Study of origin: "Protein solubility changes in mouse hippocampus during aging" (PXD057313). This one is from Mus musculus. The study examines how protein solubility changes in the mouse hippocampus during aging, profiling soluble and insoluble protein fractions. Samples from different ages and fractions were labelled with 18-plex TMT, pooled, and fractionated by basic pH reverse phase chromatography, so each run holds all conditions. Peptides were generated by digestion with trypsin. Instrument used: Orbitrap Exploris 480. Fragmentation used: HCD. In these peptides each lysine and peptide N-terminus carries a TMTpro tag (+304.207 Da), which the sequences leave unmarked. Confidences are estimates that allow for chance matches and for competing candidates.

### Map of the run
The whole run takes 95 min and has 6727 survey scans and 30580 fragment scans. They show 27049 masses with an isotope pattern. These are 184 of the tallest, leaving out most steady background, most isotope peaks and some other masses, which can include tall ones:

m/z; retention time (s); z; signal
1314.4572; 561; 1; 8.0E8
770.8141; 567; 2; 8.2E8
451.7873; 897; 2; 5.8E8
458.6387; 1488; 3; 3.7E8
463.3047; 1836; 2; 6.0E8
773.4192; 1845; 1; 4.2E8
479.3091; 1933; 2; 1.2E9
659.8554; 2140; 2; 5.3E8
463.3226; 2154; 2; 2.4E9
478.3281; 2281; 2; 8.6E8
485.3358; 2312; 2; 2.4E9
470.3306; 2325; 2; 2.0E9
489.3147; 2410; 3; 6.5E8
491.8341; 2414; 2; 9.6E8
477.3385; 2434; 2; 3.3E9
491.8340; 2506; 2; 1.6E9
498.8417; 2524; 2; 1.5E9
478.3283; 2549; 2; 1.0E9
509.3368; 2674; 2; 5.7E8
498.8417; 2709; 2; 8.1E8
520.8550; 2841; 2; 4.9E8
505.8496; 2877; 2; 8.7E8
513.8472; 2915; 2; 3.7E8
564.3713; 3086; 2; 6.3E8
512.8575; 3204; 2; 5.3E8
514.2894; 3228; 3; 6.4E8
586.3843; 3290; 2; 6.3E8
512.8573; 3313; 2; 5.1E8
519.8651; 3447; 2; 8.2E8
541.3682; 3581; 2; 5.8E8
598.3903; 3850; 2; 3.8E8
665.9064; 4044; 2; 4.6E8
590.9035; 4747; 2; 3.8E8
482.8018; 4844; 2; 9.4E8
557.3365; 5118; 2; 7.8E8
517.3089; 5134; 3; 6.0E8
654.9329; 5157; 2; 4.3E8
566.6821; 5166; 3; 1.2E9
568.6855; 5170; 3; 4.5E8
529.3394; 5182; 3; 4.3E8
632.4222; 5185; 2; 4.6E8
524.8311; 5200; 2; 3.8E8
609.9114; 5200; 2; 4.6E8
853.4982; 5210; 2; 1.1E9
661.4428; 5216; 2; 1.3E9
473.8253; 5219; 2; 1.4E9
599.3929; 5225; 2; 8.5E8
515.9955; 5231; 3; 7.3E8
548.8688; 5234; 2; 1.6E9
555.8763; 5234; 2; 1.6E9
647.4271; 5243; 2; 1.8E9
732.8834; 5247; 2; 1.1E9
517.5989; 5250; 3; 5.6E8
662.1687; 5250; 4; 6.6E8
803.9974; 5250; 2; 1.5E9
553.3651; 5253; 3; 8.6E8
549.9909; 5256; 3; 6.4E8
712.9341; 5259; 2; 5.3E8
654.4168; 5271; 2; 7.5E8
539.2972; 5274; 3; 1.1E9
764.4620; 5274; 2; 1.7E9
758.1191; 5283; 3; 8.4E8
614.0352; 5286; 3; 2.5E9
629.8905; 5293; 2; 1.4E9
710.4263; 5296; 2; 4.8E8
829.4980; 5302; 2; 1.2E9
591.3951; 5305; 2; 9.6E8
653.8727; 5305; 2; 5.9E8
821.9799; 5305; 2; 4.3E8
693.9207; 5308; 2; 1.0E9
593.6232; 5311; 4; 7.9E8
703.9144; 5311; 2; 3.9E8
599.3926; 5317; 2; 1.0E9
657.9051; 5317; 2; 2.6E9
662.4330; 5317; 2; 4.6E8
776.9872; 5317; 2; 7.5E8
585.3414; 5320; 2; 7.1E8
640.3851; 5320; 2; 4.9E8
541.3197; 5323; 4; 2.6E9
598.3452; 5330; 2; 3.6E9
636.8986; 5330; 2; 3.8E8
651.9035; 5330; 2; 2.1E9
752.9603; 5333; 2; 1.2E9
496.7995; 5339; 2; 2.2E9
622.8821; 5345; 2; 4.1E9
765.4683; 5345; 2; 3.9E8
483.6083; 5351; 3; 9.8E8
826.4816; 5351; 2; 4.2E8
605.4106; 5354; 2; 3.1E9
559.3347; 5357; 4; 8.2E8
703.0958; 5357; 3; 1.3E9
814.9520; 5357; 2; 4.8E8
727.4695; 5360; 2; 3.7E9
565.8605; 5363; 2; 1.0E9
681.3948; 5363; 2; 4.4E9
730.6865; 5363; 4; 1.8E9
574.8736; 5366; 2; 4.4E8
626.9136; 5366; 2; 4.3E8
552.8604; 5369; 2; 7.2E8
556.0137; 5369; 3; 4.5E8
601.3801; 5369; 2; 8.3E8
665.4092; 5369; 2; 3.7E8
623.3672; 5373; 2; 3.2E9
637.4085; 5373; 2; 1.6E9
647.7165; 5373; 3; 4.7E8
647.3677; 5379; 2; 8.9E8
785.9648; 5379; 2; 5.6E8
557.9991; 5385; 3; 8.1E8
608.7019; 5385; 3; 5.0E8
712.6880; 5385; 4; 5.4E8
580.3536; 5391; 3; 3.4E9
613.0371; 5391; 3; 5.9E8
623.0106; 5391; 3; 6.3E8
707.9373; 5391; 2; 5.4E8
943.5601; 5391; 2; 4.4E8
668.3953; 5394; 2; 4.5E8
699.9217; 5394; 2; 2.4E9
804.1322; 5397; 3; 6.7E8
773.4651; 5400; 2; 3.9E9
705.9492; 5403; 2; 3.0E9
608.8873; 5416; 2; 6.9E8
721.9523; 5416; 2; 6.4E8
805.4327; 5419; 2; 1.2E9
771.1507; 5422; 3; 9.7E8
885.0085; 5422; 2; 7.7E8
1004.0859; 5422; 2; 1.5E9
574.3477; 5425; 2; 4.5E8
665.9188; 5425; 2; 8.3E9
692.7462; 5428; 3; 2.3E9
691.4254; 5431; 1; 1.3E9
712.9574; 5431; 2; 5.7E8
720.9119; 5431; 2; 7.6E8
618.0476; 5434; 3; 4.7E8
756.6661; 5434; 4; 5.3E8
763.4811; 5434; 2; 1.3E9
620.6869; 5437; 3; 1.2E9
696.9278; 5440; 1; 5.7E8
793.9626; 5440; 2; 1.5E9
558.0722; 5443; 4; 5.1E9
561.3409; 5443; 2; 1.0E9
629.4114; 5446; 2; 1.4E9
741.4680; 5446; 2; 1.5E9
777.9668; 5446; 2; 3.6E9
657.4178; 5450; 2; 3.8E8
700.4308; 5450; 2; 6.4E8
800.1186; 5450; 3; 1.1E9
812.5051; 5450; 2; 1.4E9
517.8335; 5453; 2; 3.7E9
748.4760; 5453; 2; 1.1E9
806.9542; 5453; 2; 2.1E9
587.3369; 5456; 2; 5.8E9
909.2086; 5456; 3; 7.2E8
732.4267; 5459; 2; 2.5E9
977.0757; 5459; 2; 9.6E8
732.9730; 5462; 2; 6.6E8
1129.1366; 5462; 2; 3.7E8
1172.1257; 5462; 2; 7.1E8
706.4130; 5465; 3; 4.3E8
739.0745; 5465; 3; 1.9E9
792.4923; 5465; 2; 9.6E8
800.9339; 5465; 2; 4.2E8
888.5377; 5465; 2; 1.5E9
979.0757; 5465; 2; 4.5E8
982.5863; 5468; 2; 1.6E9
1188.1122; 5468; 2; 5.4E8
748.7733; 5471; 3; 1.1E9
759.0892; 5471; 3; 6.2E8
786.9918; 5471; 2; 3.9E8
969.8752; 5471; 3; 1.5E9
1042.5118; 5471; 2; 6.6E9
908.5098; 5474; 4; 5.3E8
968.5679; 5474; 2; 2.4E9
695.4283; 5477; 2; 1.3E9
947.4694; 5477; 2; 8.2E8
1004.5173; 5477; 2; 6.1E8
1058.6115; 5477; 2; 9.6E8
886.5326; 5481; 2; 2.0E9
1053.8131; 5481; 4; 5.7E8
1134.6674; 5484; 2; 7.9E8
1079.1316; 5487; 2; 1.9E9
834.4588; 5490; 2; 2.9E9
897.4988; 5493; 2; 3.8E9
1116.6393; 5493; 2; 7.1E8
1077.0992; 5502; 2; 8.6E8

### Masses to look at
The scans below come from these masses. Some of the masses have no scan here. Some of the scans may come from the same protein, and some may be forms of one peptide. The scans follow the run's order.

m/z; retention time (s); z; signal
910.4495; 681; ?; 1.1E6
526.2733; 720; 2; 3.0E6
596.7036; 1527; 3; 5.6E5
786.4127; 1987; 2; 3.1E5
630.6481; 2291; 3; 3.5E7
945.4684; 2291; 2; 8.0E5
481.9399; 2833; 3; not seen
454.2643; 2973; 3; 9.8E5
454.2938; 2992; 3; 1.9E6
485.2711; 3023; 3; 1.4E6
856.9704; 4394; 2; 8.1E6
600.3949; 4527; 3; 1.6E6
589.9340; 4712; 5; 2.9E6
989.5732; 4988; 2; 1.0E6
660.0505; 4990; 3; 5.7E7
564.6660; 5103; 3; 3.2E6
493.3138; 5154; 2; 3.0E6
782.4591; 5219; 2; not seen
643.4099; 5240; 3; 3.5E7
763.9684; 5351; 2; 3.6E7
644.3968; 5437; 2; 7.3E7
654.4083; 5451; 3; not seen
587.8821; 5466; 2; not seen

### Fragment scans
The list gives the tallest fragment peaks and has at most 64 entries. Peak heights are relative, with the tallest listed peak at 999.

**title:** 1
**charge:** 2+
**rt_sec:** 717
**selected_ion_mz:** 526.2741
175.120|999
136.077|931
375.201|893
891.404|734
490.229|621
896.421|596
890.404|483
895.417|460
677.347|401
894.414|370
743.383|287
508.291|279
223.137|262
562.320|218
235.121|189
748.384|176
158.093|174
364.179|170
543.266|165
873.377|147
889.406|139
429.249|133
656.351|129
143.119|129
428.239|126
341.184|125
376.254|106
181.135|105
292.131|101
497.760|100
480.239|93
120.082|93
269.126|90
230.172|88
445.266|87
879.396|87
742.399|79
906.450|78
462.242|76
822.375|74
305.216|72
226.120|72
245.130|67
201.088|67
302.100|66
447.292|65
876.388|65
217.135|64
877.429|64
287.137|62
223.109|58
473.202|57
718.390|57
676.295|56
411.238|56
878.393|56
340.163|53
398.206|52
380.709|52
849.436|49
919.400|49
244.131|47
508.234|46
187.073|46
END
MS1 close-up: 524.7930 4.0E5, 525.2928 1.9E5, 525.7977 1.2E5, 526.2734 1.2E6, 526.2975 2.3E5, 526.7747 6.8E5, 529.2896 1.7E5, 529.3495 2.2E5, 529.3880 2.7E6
Ranking:
- AADDAER	99%
Annotated peaks:
175.120 y1
375.201 y3
490.229 y4
676.295 y6
376.254 b1
447.292 b2
562.320 b3
677.347 b4
748.384 b5
877.429 b6
158.093 y1-NH3
287.137 y2-NH3
473.202 y4-NH3
849.436 a6
302.100 ADD internal
305.216 tag ion

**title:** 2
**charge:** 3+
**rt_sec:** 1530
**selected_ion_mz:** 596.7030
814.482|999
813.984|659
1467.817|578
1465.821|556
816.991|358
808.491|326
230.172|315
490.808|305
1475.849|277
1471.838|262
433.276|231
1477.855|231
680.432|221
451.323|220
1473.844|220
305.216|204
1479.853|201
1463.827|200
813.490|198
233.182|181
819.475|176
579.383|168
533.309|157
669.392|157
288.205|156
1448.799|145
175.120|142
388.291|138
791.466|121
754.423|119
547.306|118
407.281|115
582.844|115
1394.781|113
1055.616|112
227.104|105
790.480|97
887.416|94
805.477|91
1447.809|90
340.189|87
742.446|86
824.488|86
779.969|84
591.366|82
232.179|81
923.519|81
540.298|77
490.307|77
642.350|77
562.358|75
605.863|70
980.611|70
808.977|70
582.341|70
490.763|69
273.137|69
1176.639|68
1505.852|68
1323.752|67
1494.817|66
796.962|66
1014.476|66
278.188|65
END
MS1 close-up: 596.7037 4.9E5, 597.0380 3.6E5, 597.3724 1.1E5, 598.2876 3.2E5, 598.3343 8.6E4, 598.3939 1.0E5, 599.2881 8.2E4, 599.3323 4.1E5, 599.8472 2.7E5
Ranking:
- QKDQTQK	99%
Annotated peaks:
451.323 y1
579.383 y2
680.432 y3
808.491 y4
923.519 y5
433.276 b1
980.611 b3
490.808 b3++
669.392 b6++
562.358 y2-NH3
790.480 y4-H2O
791.466 y4-NH3
305.216 tag ion

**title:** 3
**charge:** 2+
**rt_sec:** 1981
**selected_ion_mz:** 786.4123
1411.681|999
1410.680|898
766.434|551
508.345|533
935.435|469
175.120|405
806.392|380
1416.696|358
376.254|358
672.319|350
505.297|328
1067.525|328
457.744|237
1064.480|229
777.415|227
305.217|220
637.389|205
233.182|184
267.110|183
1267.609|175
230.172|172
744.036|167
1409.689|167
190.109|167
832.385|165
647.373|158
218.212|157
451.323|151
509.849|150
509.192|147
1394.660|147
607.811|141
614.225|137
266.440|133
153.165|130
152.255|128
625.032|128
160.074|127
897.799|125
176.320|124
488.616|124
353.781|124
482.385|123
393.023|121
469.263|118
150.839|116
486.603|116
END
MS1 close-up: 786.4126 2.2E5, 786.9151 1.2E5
Ranking:
- AEGEDEEGK	99%
Annotated peaks:
451.323 y1
508.345 y2
637.389 y3
766.434 y4
1067.525 y7
376.254 b1
505.297 b2
806.392 b5
935.435 b6
1064.480 b7
305.217 tag ion

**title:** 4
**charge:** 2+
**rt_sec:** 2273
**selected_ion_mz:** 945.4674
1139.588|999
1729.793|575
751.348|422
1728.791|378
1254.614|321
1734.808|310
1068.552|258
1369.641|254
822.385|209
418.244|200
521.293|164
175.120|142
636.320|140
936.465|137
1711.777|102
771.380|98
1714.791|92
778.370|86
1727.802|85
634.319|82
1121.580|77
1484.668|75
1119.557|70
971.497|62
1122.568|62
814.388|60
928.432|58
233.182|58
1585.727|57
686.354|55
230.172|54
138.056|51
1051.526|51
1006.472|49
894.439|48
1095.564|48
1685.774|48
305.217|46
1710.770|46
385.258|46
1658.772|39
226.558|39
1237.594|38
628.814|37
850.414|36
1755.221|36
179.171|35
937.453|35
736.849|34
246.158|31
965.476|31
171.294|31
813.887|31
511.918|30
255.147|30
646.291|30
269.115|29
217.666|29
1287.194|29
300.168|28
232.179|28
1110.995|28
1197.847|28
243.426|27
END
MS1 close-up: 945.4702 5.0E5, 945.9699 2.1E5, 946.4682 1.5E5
Ranking:
- TDDDAPSLHSETAAR	99%
Annotated peaks:
175.120 y1
246.158 y2
418.244 y4
634.319 y6
771.380 y7
971.497 y9
1068.552 y10
1139.588 y11
1254.614 y12
1369.641 y13
1484.668 y14
521.293 b2
636.320 b3
751.348 b4
822.385 b5
1006.472 b7
1119.557 b8
628.814 b9++
736.849 b11++
300.168 y3-NH3
1051.526 y10-NH3
1121.580 y11-H2O
1122.568 y11-NH3
1237.594 y12-NH3
778.370 b12-H2O++
813.887 b13-H2O++
936.465 precursor-H2O++
305.217 tag ion
814.388 b13-H2O++ 13C

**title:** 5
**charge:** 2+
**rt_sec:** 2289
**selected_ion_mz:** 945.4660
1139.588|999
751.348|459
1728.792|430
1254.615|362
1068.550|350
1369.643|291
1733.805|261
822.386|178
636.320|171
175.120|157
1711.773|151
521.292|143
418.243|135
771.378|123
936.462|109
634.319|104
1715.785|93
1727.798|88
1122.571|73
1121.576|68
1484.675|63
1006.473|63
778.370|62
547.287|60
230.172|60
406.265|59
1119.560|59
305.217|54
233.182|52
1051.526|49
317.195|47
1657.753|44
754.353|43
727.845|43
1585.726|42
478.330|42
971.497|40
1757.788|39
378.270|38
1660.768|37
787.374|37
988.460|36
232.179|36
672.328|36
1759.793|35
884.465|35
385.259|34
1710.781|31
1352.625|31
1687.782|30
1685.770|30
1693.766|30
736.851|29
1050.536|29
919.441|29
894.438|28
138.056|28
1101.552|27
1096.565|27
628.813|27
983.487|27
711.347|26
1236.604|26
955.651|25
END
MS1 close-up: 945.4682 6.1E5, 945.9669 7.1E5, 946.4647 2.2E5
The same precursor as scan 4 and at about the same time. The peaks in common include scan 4's y6, y7, y9, y10, y11, y12, y13 and y14.
Ranking:
- TDDDAPSLHSETAAR	99%
Annotated peaks:
175.120 y1
317.195 y3
418.243 y4
547.287 y5
634.319 y6
771.378 y7
884.465 y8
971.497 y9
1068.550 y10
1139.588 y11
1254.615 y12
1369.643 y13
1484.675 y14
406.265 b1
521.292 b2
636.320 b3
751.348 b4
822.386 b5
919.441 b6
1006.473 b7
1119.560 b8
628.813 b9++
672.328 b10++
736.851 b11++
787.374 b12++
754.353 y7-NH3
1050.536 y10-H2O
1051.526 y10-NH3
1121.576 y11-H2O
1122.571 y11-NH3
1236.604 y12-H2O
1352.625 y13-NH3
988.460 b7-H2O
1101.552 b8-H2O
727.845 b11-H2O++
778.370 b12-H2O++
378.270 a1
936.462 precursor-H2O++
305.217 tag ion

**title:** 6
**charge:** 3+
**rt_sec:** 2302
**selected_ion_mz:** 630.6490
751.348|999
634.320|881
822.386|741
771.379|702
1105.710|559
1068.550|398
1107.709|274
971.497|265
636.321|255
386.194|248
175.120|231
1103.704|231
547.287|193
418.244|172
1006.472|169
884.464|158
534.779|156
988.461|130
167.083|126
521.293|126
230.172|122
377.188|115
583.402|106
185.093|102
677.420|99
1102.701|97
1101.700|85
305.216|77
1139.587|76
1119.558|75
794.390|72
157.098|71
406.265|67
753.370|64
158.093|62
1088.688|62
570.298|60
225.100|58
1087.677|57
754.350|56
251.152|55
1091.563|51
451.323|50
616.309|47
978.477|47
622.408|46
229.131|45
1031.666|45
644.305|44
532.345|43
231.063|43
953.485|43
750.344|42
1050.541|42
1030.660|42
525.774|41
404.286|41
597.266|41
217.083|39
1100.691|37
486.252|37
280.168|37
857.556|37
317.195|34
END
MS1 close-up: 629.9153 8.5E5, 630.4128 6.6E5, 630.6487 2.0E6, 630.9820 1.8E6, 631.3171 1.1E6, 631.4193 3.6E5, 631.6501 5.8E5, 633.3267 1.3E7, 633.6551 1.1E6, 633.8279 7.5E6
Same neutral mass as scan 4, in a different charge state and at about the same time. The peaks in common include scan 4's b8, y1, y4, y6, y7, y9, y10 and y11.
Ranking:
- TDDDAPSLHSETAAR	99%
Annotated peaks:
175.120 y1
317.195 y3
418.244 y4
547.287 y5
634.320 y6
771.379 y7
386.194 y7++
884.464 y8
971.497 y9
486.252 y9++
1068.550 y10
534.779 y10++
1139.587 y11
570.298 y11++
406.265 b1
521.293 b2
636.321 b3
751.348 b4
822.386 b5
1006.472 b7
1119.558 b8
158.093 y1-NH3
229.131 y2-NH3
616.309 y6-H2O
753.370 y7-H2O
754.350 y7-NH3
377.188 y7-H2O++
953.485 y9-H2O
1050.541 y10-H2O
525.774 y10-H2O++
988.461 b7-H2O
794.390 a5
978.477 a7
1091.563 a8
157.098 PS-CO internal
167.083 PS-H2O internal
185.093 PS internal
217.083 SE internal
225.100 HS internal
231.063 DD internal
251.152 LH internal
305.216 tag ion

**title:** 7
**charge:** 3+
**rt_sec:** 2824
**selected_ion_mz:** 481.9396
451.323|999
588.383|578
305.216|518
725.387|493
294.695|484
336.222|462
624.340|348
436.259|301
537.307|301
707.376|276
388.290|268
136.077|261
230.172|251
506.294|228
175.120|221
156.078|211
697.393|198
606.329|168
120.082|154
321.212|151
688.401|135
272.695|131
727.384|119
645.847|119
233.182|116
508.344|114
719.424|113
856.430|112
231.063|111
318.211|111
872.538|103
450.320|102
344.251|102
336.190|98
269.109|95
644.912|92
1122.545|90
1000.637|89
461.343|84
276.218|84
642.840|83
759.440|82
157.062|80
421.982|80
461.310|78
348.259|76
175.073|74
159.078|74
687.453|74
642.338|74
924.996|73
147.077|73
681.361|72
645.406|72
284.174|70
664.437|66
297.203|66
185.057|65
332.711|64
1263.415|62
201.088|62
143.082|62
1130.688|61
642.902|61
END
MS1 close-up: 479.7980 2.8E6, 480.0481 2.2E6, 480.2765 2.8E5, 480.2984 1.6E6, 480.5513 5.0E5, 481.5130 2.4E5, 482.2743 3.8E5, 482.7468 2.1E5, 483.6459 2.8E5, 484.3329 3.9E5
Ranking:
- MTSTMHK	99%
Annotated peaks:
451.323 y1
588.383 y2
294.695 y2++
719.424 y3
436.259 b1
537.307 b2
624.340 b3
725.387 b4
856.430 b5
606.329 b3-H2O
707.376 b4-H2O
697.393 a4
305.216 tag ion

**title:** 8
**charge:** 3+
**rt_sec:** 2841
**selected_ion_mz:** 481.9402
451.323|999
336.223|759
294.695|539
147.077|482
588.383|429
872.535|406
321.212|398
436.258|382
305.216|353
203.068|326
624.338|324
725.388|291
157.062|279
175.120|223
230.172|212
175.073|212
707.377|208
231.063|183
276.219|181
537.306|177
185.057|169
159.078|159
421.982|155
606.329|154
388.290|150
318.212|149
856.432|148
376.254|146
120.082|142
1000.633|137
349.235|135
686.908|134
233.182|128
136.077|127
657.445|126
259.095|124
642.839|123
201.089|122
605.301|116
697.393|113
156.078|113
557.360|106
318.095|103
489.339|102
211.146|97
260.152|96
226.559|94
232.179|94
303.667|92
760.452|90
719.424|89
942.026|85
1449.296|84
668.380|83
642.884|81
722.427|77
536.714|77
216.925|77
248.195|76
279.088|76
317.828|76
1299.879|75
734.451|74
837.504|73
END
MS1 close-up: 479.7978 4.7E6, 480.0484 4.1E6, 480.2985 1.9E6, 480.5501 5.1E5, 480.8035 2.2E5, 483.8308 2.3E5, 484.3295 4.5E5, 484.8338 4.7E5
Same precursor as scan 7 and at about the same time. The peaks in common include scan 7's b2, b3, b4, b5, y1, y2, y2++ and y3.
Ranking:
- MTSTMHK	99%
Annotated peaks:
451.323 y1
588.383 y2
294.695 y2++
719.424 y3
436.258 b1
537.306 b2
624.338 b3
725.388 b4
856.432 b5
606.329 b3-H2O
707.377 b4-H2O
697.393 a4
305.216 tag ion

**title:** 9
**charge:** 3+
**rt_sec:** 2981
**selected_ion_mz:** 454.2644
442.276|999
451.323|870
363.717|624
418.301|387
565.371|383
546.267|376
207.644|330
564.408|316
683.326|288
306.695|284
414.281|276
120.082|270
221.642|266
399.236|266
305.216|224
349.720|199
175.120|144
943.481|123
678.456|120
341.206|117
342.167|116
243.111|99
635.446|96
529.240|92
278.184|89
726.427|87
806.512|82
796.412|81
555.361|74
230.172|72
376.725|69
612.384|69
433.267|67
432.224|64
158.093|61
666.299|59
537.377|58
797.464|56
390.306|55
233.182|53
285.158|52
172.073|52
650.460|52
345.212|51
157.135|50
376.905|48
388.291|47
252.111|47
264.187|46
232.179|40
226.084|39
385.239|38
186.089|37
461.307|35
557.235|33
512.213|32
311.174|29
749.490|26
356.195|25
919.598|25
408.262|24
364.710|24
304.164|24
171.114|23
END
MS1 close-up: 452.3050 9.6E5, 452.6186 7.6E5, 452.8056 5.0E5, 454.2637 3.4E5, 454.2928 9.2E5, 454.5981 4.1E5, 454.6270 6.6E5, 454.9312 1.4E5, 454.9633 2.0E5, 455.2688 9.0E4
Ranking:
- LFIHNQER	99%
Annotated peaks:
175.120 y1
304.164 y2
432.224 y3
546.267 y4
683.326 y5
342.167 y5++
796.412 y6
943.481 y7
418.301 b1
565.371 b2
678.456 b3
408.262 b4++
158.093 y1-NH3
529.240 y4-NH3
666.299 y5-NH3
390.306 a1
537.377 a2
650.460 a3
120.082 imm(F)
305.216 tag ion
Another precursor seems to contribute: HLGNAIK, charge 3, m/z 454.29; its peaks: y1 451.323, b2 555.361, y2 564.408, b3 612.384, y3 635.446, b4 726.427, y4 749.490, b5 797.464, y5 806.512, y6 919.598

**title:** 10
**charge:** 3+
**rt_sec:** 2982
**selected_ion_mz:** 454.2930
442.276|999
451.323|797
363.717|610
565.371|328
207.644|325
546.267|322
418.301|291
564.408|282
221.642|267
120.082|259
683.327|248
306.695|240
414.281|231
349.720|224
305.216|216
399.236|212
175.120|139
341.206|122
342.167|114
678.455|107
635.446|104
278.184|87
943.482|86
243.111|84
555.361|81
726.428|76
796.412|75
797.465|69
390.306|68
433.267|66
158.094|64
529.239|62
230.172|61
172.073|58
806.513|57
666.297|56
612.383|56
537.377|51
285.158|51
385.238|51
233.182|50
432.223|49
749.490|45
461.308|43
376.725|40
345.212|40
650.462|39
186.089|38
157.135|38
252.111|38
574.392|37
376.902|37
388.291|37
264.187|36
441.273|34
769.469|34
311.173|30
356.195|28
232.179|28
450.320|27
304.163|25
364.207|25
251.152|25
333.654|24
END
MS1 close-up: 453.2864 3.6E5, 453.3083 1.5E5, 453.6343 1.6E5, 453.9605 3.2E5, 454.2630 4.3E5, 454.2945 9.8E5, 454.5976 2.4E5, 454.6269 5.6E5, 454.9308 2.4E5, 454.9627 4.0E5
Ranking:
- HLGNAIK	99%
Annotated peaks:
451.323 y1
564.408 y2
635.446 y3
749.490 y4
806.513 y5
442.276 b1
221.642 b1++
555.361 b2
278.184 b2++
612.383 b3
306.695 b3++
726.428 b4
363.717 b4++
797.465 b5
399.236 b5++
414.281 a1
769.469 a5
158.094 NA-CO internal
172.073 GN internal
186.089 NA internal
243.111 GNA internal
285.158 LGN internal
356.195 LGNA internal
305.216 tag ion
Another precursor seems to contribute: LFIHNQER, charge 3, m/z 454.26; its peaks: y1 175.120, y2 304.163, y3 432.223, y4 546.267, b2 565.371, b3 678.455, y5 683.327, y6 796.412, y7 943.482

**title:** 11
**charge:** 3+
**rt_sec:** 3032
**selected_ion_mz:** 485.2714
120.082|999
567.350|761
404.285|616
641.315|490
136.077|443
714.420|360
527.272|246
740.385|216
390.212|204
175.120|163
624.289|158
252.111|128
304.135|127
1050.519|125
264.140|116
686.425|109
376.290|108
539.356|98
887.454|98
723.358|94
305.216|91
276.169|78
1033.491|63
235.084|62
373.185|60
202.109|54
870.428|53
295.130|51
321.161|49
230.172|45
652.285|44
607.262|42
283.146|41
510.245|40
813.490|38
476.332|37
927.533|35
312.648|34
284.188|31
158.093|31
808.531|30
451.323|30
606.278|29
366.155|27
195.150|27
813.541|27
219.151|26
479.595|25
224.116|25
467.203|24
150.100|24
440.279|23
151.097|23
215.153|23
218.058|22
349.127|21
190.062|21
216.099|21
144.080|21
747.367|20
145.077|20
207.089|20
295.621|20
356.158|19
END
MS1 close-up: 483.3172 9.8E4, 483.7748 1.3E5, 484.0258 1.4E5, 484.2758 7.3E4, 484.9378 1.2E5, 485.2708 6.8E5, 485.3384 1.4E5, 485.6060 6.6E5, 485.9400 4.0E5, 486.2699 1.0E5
Ranking:
- VYFVNHNTR	99%
Annotated peaks:
175.120 y1
276.169 y2
390.212 y3
527.272 y4
264.140 y4++
641.315 y5
321.161 y5++
740.385 y6
887.454 y7
1050.519 y8
404.285 b1
567.350 b2
714.420 b3
813.490 b4
927.533 b5
158.093 y1-NH3
373.185 y3-NH3
510.245 y4-NH3
624.289 y5-NH3
312.648 y5-NH3++
723.358 y6-NH3
870.428 y7-NH3
1033.491 y8-NH3
376.290 a1
539.356 a2
686.425 a3
479.595 precursor-NH3+++
216.099 NT internal
224.116 NH-CO internal
252.111 NH internal
366.155 NHN internal
467.203 NHNT internal
120.082 imm(F)
136.077 imm(Y)
305.216 tag ion

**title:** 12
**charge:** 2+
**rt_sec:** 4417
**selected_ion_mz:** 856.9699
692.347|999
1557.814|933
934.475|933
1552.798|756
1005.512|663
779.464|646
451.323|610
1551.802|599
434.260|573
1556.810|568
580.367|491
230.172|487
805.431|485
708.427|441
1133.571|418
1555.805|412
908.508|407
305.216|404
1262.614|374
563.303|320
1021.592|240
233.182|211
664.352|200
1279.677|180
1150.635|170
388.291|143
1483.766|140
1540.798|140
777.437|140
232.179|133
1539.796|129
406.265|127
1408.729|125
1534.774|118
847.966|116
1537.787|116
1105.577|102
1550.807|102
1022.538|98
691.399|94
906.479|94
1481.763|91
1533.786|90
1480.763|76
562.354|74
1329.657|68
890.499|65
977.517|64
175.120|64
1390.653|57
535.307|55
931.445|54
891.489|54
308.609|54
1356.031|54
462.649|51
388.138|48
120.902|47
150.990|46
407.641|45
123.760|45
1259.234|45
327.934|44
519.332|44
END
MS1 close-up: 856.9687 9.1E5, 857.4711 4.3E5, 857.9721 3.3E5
Ranking:
- EEEIEAQEK	99%
Annotated peaks:
451.323 y1
580.367 y2
708.427 y3
779.464 y4
908.508 y5
1021.592 y6
1150.635 y7
1279.677 y8
434.260 b1
563.303 b2
692.347 b3
805.431 b4
934.475 b5
1005.512 b6
1133.571 b7
1262.614 b8
562.354 y2-H2O
691.399 y3-NH3
890.499 y5-H2O
406.265 a1
535.307 a2
664.352 a3
777.437 a4
906.479 a5
977.517 a6
1105.577 a7
847.966 precursor-H2O++
305.216 tag ion

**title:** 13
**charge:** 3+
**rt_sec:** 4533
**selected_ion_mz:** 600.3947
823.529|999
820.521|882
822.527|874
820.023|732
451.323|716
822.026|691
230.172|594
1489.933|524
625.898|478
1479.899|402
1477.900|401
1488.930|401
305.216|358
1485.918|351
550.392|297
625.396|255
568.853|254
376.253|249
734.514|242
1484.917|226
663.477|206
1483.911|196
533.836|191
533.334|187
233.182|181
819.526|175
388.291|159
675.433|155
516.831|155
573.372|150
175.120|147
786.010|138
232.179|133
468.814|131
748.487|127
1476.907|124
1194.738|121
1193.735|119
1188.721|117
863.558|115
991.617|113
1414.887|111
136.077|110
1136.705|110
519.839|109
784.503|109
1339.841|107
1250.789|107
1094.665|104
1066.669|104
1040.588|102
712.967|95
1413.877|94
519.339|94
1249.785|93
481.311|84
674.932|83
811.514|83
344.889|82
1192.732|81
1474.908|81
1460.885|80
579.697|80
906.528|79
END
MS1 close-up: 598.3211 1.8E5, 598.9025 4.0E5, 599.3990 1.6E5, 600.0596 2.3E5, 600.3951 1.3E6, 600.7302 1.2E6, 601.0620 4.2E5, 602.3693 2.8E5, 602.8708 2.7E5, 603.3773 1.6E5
Ranking:
- AKQEALVK	99%
Annotated peaks:
451.323 y1
550.392 y2
663.477 y3
734.514 y4
863.558 y5
991.617 y6
376.253 b1
468.814 b3++
533.334 b4++
1136.705 b5
568.853 b5++
1249.785 b6
625.396 b6++
674.932 b7++
305.216 tag ion
533.836 b4++ 13C
1250.789 b6 13C

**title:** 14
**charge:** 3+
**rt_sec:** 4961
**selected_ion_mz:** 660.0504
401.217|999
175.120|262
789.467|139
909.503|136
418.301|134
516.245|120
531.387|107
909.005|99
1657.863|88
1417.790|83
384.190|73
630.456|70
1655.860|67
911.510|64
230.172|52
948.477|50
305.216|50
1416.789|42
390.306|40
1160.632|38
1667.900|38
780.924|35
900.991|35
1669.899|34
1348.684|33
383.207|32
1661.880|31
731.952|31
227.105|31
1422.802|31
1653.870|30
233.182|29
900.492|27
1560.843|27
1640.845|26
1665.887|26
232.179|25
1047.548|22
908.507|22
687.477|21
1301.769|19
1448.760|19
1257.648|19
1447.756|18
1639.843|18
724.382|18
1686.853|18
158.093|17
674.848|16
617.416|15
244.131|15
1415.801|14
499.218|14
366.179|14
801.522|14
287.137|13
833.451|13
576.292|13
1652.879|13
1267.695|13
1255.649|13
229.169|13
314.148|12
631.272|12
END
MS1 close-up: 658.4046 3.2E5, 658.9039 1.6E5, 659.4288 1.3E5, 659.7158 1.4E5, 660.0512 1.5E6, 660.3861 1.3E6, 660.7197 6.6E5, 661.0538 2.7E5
Ranking:
- ILVGNKNDDPER	99%
Annotated peaks:
175.120 y1
401.217 y3
516.245 y4
631.272 y5
1348.684 y9
674.848 y9++
1447.756 y10
724.382 y10++
1560.843 y11
780.924 y11++
418.301 b1
531.387 b2
630.456 b3
687.477 b4
801.522 b5
617.416 b6++
731.952 b8++
789.467 b9++
158.093 y1-NH3
287.137 y2-NH3
383.207 y3-H2O
384.190 y3-NH3
499.218 y4-NH3
390.306 a1
227.105 PE internal
305.216 tag ion
1448.760 y10 13C

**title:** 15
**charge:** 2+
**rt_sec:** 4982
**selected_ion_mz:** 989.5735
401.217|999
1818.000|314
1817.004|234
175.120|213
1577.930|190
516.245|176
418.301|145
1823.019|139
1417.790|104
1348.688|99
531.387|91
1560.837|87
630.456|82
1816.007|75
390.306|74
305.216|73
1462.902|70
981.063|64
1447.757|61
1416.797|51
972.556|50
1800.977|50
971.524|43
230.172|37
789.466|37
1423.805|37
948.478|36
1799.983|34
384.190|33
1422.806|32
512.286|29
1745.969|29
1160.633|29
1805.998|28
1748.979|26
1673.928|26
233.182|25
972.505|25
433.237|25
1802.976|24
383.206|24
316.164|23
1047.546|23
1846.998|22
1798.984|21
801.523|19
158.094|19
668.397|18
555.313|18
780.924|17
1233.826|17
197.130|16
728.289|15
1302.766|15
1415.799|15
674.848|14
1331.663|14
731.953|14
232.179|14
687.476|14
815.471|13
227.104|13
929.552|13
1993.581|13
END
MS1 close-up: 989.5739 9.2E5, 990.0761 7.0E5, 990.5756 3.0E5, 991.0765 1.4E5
Same neutral mass as scan 14, in a different charge state and at about the same time. Shared peaks include scan 14's y1, y3, y4, y9, y9++, y10, y11 and y11++.
Ranking:
- ILVGNKNDDPER	99%
Annotated peaks:
175.120 y1
401.217 y3
516.245 y4
1348.688 y9
674.848 y9++
1447.757 y10
1560.837 y11
780.924 y11++
418.301 b1
531.387 b2
630.456 b3
687.476 b4
801.523 b5
1233.826 b6
1462.902 b8
731.953 b8++
1577.930 b9
789.466 b9++
158.094 y1-NH3
383.206 y3-H2O
384.190 y3-NH3
728.289 y6-NH3
1331.663 y9-NH3
390.306 a1
981.063 precursor-NH3++
227.104 PE internal
305.216 tag ion

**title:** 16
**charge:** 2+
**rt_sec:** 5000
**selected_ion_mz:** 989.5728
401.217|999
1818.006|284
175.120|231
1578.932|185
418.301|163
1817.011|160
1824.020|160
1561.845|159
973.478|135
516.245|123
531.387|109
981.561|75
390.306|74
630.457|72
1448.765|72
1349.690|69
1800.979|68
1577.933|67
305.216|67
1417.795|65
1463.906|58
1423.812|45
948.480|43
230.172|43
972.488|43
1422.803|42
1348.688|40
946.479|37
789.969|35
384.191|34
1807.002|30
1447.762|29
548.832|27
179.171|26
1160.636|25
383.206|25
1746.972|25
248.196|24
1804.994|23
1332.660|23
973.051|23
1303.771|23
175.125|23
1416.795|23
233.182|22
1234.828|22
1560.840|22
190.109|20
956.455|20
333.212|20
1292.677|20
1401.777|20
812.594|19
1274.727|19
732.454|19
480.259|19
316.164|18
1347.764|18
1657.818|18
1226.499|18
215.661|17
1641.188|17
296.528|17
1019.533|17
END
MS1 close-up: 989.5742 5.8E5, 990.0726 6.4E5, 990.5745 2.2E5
The same precursor as scan 15 and at about the same time. The peaks in common include scan 15's b3, b9, y1, y3, y4, y9, y10 and y11.
Ranking:
- ILVGNKNDDPER	98%
Annotated peaks:
175.120 y1
401.217 y3
516.245 y4
1348.688 y9
1447.762 y10
1560.840 y11
418.301 b1
531.387 b2
630.457 b3
1577.933 b9
383.206 y3-H2O
384.191 y3-NH3
390.306 a1
305.216 tag ion

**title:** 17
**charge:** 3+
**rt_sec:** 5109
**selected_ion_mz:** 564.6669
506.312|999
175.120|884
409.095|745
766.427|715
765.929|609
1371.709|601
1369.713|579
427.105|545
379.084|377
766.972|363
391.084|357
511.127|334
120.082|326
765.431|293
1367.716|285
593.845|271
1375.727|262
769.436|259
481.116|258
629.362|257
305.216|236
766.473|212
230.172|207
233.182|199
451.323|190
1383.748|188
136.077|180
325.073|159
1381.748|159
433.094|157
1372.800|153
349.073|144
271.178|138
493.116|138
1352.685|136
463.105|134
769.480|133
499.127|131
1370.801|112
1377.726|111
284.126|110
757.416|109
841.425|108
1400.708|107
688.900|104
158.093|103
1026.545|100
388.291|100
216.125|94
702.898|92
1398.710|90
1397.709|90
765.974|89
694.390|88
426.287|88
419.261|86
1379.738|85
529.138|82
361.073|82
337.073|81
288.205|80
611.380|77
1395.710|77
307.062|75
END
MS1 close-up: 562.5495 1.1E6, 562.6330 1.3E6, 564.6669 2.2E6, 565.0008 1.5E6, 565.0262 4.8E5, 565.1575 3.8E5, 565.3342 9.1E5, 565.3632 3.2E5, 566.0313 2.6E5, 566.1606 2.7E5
Ranking:
- NKYGDAFIR	99%
Annotated peaks:
175.120 y1
288.205 y2
506.312 y4
841.425 y7
419.261 b1
426.287 b2++
593.845 b5++
629.362 b6++
702.898 b7++
158.093 y1-NH3
271.178 y2-NH3
694.390 b7-NH3++
120.082 imm(F)
136.077 imm(Y)
305.216 tag ion

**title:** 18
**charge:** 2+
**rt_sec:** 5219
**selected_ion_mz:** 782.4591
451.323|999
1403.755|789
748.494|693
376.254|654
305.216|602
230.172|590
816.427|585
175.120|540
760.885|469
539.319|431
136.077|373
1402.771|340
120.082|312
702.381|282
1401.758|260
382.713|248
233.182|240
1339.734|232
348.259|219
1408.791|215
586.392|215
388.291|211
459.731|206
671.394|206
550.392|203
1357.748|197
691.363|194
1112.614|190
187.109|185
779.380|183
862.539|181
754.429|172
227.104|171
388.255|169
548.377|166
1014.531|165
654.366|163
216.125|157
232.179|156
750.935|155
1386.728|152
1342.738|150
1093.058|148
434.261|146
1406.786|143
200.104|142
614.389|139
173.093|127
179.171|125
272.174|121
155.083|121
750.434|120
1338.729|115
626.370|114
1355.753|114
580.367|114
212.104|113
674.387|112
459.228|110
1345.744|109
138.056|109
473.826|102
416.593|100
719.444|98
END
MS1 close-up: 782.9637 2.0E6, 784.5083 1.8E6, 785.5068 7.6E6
Ranking:
- AYYNPTVK	98%
Annotated peaks:
451.323 y1
550.392 y2
748.494 y4
862.539 y5
376.254 b1
539.319 b2
702.381 b3
816.427 b4
1014.531 b6
348.259 a1
674.387 a3
136.077 imm(Y)
305.216 tag ion

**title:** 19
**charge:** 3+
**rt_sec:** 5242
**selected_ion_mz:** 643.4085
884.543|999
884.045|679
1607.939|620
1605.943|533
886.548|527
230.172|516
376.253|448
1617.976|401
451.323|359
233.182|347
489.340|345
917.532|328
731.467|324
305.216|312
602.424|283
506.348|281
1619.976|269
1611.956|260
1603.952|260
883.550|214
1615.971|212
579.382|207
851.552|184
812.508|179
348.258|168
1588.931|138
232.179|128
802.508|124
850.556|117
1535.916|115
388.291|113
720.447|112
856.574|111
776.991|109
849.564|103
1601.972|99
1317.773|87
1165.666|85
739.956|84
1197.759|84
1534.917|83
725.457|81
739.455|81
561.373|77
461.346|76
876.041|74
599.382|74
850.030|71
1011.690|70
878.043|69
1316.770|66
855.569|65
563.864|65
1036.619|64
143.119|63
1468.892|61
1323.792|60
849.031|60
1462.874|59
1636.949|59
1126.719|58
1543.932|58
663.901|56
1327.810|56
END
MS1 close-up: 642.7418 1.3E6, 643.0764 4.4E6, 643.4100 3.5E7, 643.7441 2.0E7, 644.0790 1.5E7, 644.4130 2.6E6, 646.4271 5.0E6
Ranking:
- ALLEADKQK	99%
Annotated peaks:
451.323 y1
579.382 y2
1011.690 y3
506.348 y3++
1126.719 y4
563.864 y4++
1197.759 y5
599.382 y5++
663.901 y6++
720.447 y7++
776.991 y8++
376.253 b1
489.340 b2
602.424 b3
731.467 b4
802.508 b5
917.532 b6
739.455 b8++
561.373 y2-H2O
348.258 a1
461.346 a2
305.216 tag ion
739.956 b8++ 13C

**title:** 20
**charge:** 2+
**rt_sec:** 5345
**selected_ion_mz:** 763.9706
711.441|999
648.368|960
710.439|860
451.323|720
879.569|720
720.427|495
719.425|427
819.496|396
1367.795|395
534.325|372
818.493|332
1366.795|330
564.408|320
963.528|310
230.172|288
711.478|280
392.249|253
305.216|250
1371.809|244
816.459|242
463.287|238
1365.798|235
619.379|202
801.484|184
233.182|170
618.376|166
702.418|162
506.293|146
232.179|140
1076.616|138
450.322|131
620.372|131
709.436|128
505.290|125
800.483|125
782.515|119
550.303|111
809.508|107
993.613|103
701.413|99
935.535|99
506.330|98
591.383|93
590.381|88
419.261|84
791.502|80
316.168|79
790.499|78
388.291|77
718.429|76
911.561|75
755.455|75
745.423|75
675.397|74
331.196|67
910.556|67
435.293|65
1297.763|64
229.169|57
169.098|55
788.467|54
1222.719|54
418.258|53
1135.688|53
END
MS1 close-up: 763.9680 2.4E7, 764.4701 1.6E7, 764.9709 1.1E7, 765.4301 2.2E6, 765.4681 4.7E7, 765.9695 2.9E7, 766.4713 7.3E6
Ranking:
- SAANPAFLK	99%
Annotated peaks:
451.323 y1
564.408 y2
711.478 y3
782.515 y4
879.569 y5
993.613 y6
1135.688 y8
392.249 b1
463.287 b2
534.325 b3
648.368 b4
745.423 b5
816.459 b6
963.528 b7
1076.616 b8
435.293 a2
506.330 a3
620.372 a4
788.467 a6
935.535 a7
755.455 precursor-NH3++
316.168 PAF internal
305.216 tag ion

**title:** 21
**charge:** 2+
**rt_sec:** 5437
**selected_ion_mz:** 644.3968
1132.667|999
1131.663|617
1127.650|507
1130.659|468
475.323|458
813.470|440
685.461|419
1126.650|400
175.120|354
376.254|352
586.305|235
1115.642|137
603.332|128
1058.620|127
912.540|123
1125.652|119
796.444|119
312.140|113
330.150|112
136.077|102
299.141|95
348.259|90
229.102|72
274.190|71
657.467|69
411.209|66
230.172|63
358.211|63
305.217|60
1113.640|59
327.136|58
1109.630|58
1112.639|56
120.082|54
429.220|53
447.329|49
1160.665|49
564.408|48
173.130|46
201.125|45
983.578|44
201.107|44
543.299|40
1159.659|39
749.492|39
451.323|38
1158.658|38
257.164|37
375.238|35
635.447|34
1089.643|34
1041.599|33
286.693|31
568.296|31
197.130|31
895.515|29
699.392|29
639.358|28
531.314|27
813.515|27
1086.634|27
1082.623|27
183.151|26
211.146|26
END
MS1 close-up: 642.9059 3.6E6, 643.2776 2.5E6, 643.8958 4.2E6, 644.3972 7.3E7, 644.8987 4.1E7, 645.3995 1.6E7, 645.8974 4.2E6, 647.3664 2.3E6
Ranking:
- AVPLPMTVR	99%
Annotated peaks:
175.120 y1
274.190 y2
375.238 y3
603.332 y5
813.470 y7
912.540 y8
376.254 b1
475.323 b2
685.461 b4
257.164 y2-NH3
358.211 y3-NH3
586.305 y5-NH3
699.392 y6-NH3
796.444 y7-NH3
895.515 y8-NH3
348.259 a1
447.329 a2
657.467 a4
312.140 PMT-H2O internal
330.150 PMT internal
429.220 PMTV internal
639.358 PLPMTV internal
305.217 tag ion

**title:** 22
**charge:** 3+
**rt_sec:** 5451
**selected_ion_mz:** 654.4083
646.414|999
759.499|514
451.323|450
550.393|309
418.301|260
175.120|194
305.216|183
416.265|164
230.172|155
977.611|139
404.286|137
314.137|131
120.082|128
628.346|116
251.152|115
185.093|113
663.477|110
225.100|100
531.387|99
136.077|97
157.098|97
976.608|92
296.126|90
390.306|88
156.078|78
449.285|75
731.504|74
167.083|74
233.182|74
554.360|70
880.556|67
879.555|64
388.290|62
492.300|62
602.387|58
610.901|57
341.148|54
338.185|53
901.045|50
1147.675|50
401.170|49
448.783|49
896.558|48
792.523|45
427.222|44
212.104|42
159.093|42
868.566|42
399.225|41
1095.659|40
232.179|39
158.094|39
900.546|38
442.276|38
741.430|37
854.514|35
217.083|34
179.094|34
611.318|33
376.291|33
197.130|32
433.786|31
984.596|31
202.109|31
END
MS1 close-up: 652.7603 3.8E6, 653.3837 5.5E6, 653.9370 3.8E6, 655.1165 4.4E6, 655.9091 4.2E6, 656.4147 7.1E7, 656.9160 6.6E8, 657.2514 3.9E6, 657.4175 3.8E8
Ranking:
- KELQLIPDQLR	90%
Annotated peaks:
175.120 y1
416.265 y3
628.346 y5
741.430 y6
854.514 y7
1095.659 y9
433.786 b2++
554.360 b4++
610.901 b5++
158.094 y1-NH3
611.318 y5-NH3
602.387 b5-NH3++
305.216 tag ion

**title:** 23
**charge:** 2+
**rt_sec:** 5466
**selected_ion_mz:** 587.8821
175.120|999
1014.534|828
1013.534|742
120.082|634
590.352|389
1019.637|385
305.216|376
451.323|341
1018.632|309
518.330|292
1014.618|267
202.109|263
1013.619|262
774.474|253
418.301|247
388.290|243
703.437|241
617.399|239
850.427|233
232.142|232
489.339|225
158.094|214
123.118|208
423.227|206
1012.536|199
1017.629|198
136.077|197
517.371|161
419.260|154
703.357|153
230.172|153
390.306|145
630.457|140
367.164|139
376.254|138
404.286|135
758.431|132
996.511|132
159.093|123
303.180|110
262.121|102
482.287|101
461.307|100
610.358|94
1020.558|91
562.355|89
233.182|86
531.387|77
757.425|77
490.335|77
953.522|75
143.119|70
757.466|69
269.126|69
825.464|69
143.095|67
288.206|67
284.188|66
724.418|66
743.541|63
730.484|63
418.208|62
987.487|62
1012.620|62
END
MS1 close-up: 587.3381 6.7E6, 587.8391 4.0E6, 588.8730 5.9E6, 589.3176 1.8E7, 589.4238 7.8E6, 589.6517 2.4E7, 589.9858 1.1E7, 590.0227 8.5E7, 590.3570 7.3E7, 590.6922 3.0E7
Ranking:
- IVLLAEGR	70%
Annotated peaks:
175.120 y1
232.142 y2
757.466 y7
418.301 b1
517.371 b2
630.457 b3
743.541 b4
158.094 y1-NH3
390.306 a1
305.216 tag ion

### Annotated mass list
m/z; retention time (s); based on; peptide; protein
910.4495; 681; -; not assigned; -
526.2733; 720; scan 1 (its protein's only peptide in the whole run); AADDAER; Csnk1d (rests on one peptide)
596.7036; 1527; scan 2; QKDQTQK; Tmod2
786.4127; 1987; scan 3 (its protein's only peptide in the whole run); AEGEDEEGK; Akap8l (rests on one peptide)
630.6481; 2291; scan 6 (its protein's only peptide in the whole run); TDDDAPSLHSETAAR; Grm5 (rests on one peptide)
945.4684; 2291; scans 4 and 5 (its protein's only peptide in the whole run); TDDDAPSLHSETAAR; Grm5 (rests on one peptide)
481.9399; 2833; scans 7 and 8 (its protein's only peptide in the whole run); MTSTMHK; Bltp3a (rests on one peptide)
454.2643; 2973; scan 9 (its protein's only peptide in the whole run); LFIHNQER; Plod1 (rests on one peptide)
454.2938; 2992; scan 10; HLGNAIK; Nup88
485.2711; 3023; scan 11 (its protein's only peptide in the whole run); VYFVNHNTR; Itch (rests on one peptide)
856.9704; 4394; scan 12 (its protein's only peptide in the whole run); EEEIEAQEK; Dnajc8 (rests on one peptide)
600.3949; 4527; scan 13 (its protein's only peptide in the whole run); AKQEALVK; Fam50a (rests on one peptide)
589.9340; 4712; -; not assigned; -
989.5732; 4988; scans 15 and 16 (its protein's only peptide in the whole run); ILVGNKNDDPER; Rab35 (rests on one peptide)
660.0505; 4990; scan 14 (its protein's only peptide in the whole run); ILVGNKNDDPER; Rab35 (rests on one peptide)
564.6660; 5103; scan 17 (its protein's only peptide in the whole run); NKYGDAFIR; Lsm6 (rests on one peptide)
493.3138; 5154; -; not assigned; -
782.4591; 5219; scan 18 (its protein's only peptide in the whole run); AYYNPTVK; Adam17 (rests on one peptide)
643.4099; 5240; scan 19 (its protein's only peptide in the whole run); ALLEADKQK; Specc1 (rests on one peptide)
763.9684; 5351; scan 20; SAANPAFLK; Nup88
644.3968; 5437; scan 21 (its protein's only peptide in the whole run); AVPLPMTVR; Phyhip (or a close relative) (rests on one peptide)
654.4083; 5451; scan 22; KELQLIPDQLR; Nup88
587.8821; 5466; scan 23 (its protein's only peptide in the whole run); IVLLAEGR (uncertain); Ahcyl2, if the peptide is right (rests on one peptide)

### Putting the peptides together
- Scans 10, 20 and 22: 3 peptides of Nuclear pore complex protein Nup88 (Nup88, Q8CEC0). These scans cover residues 541-549 and 675-692 of its 753 residues.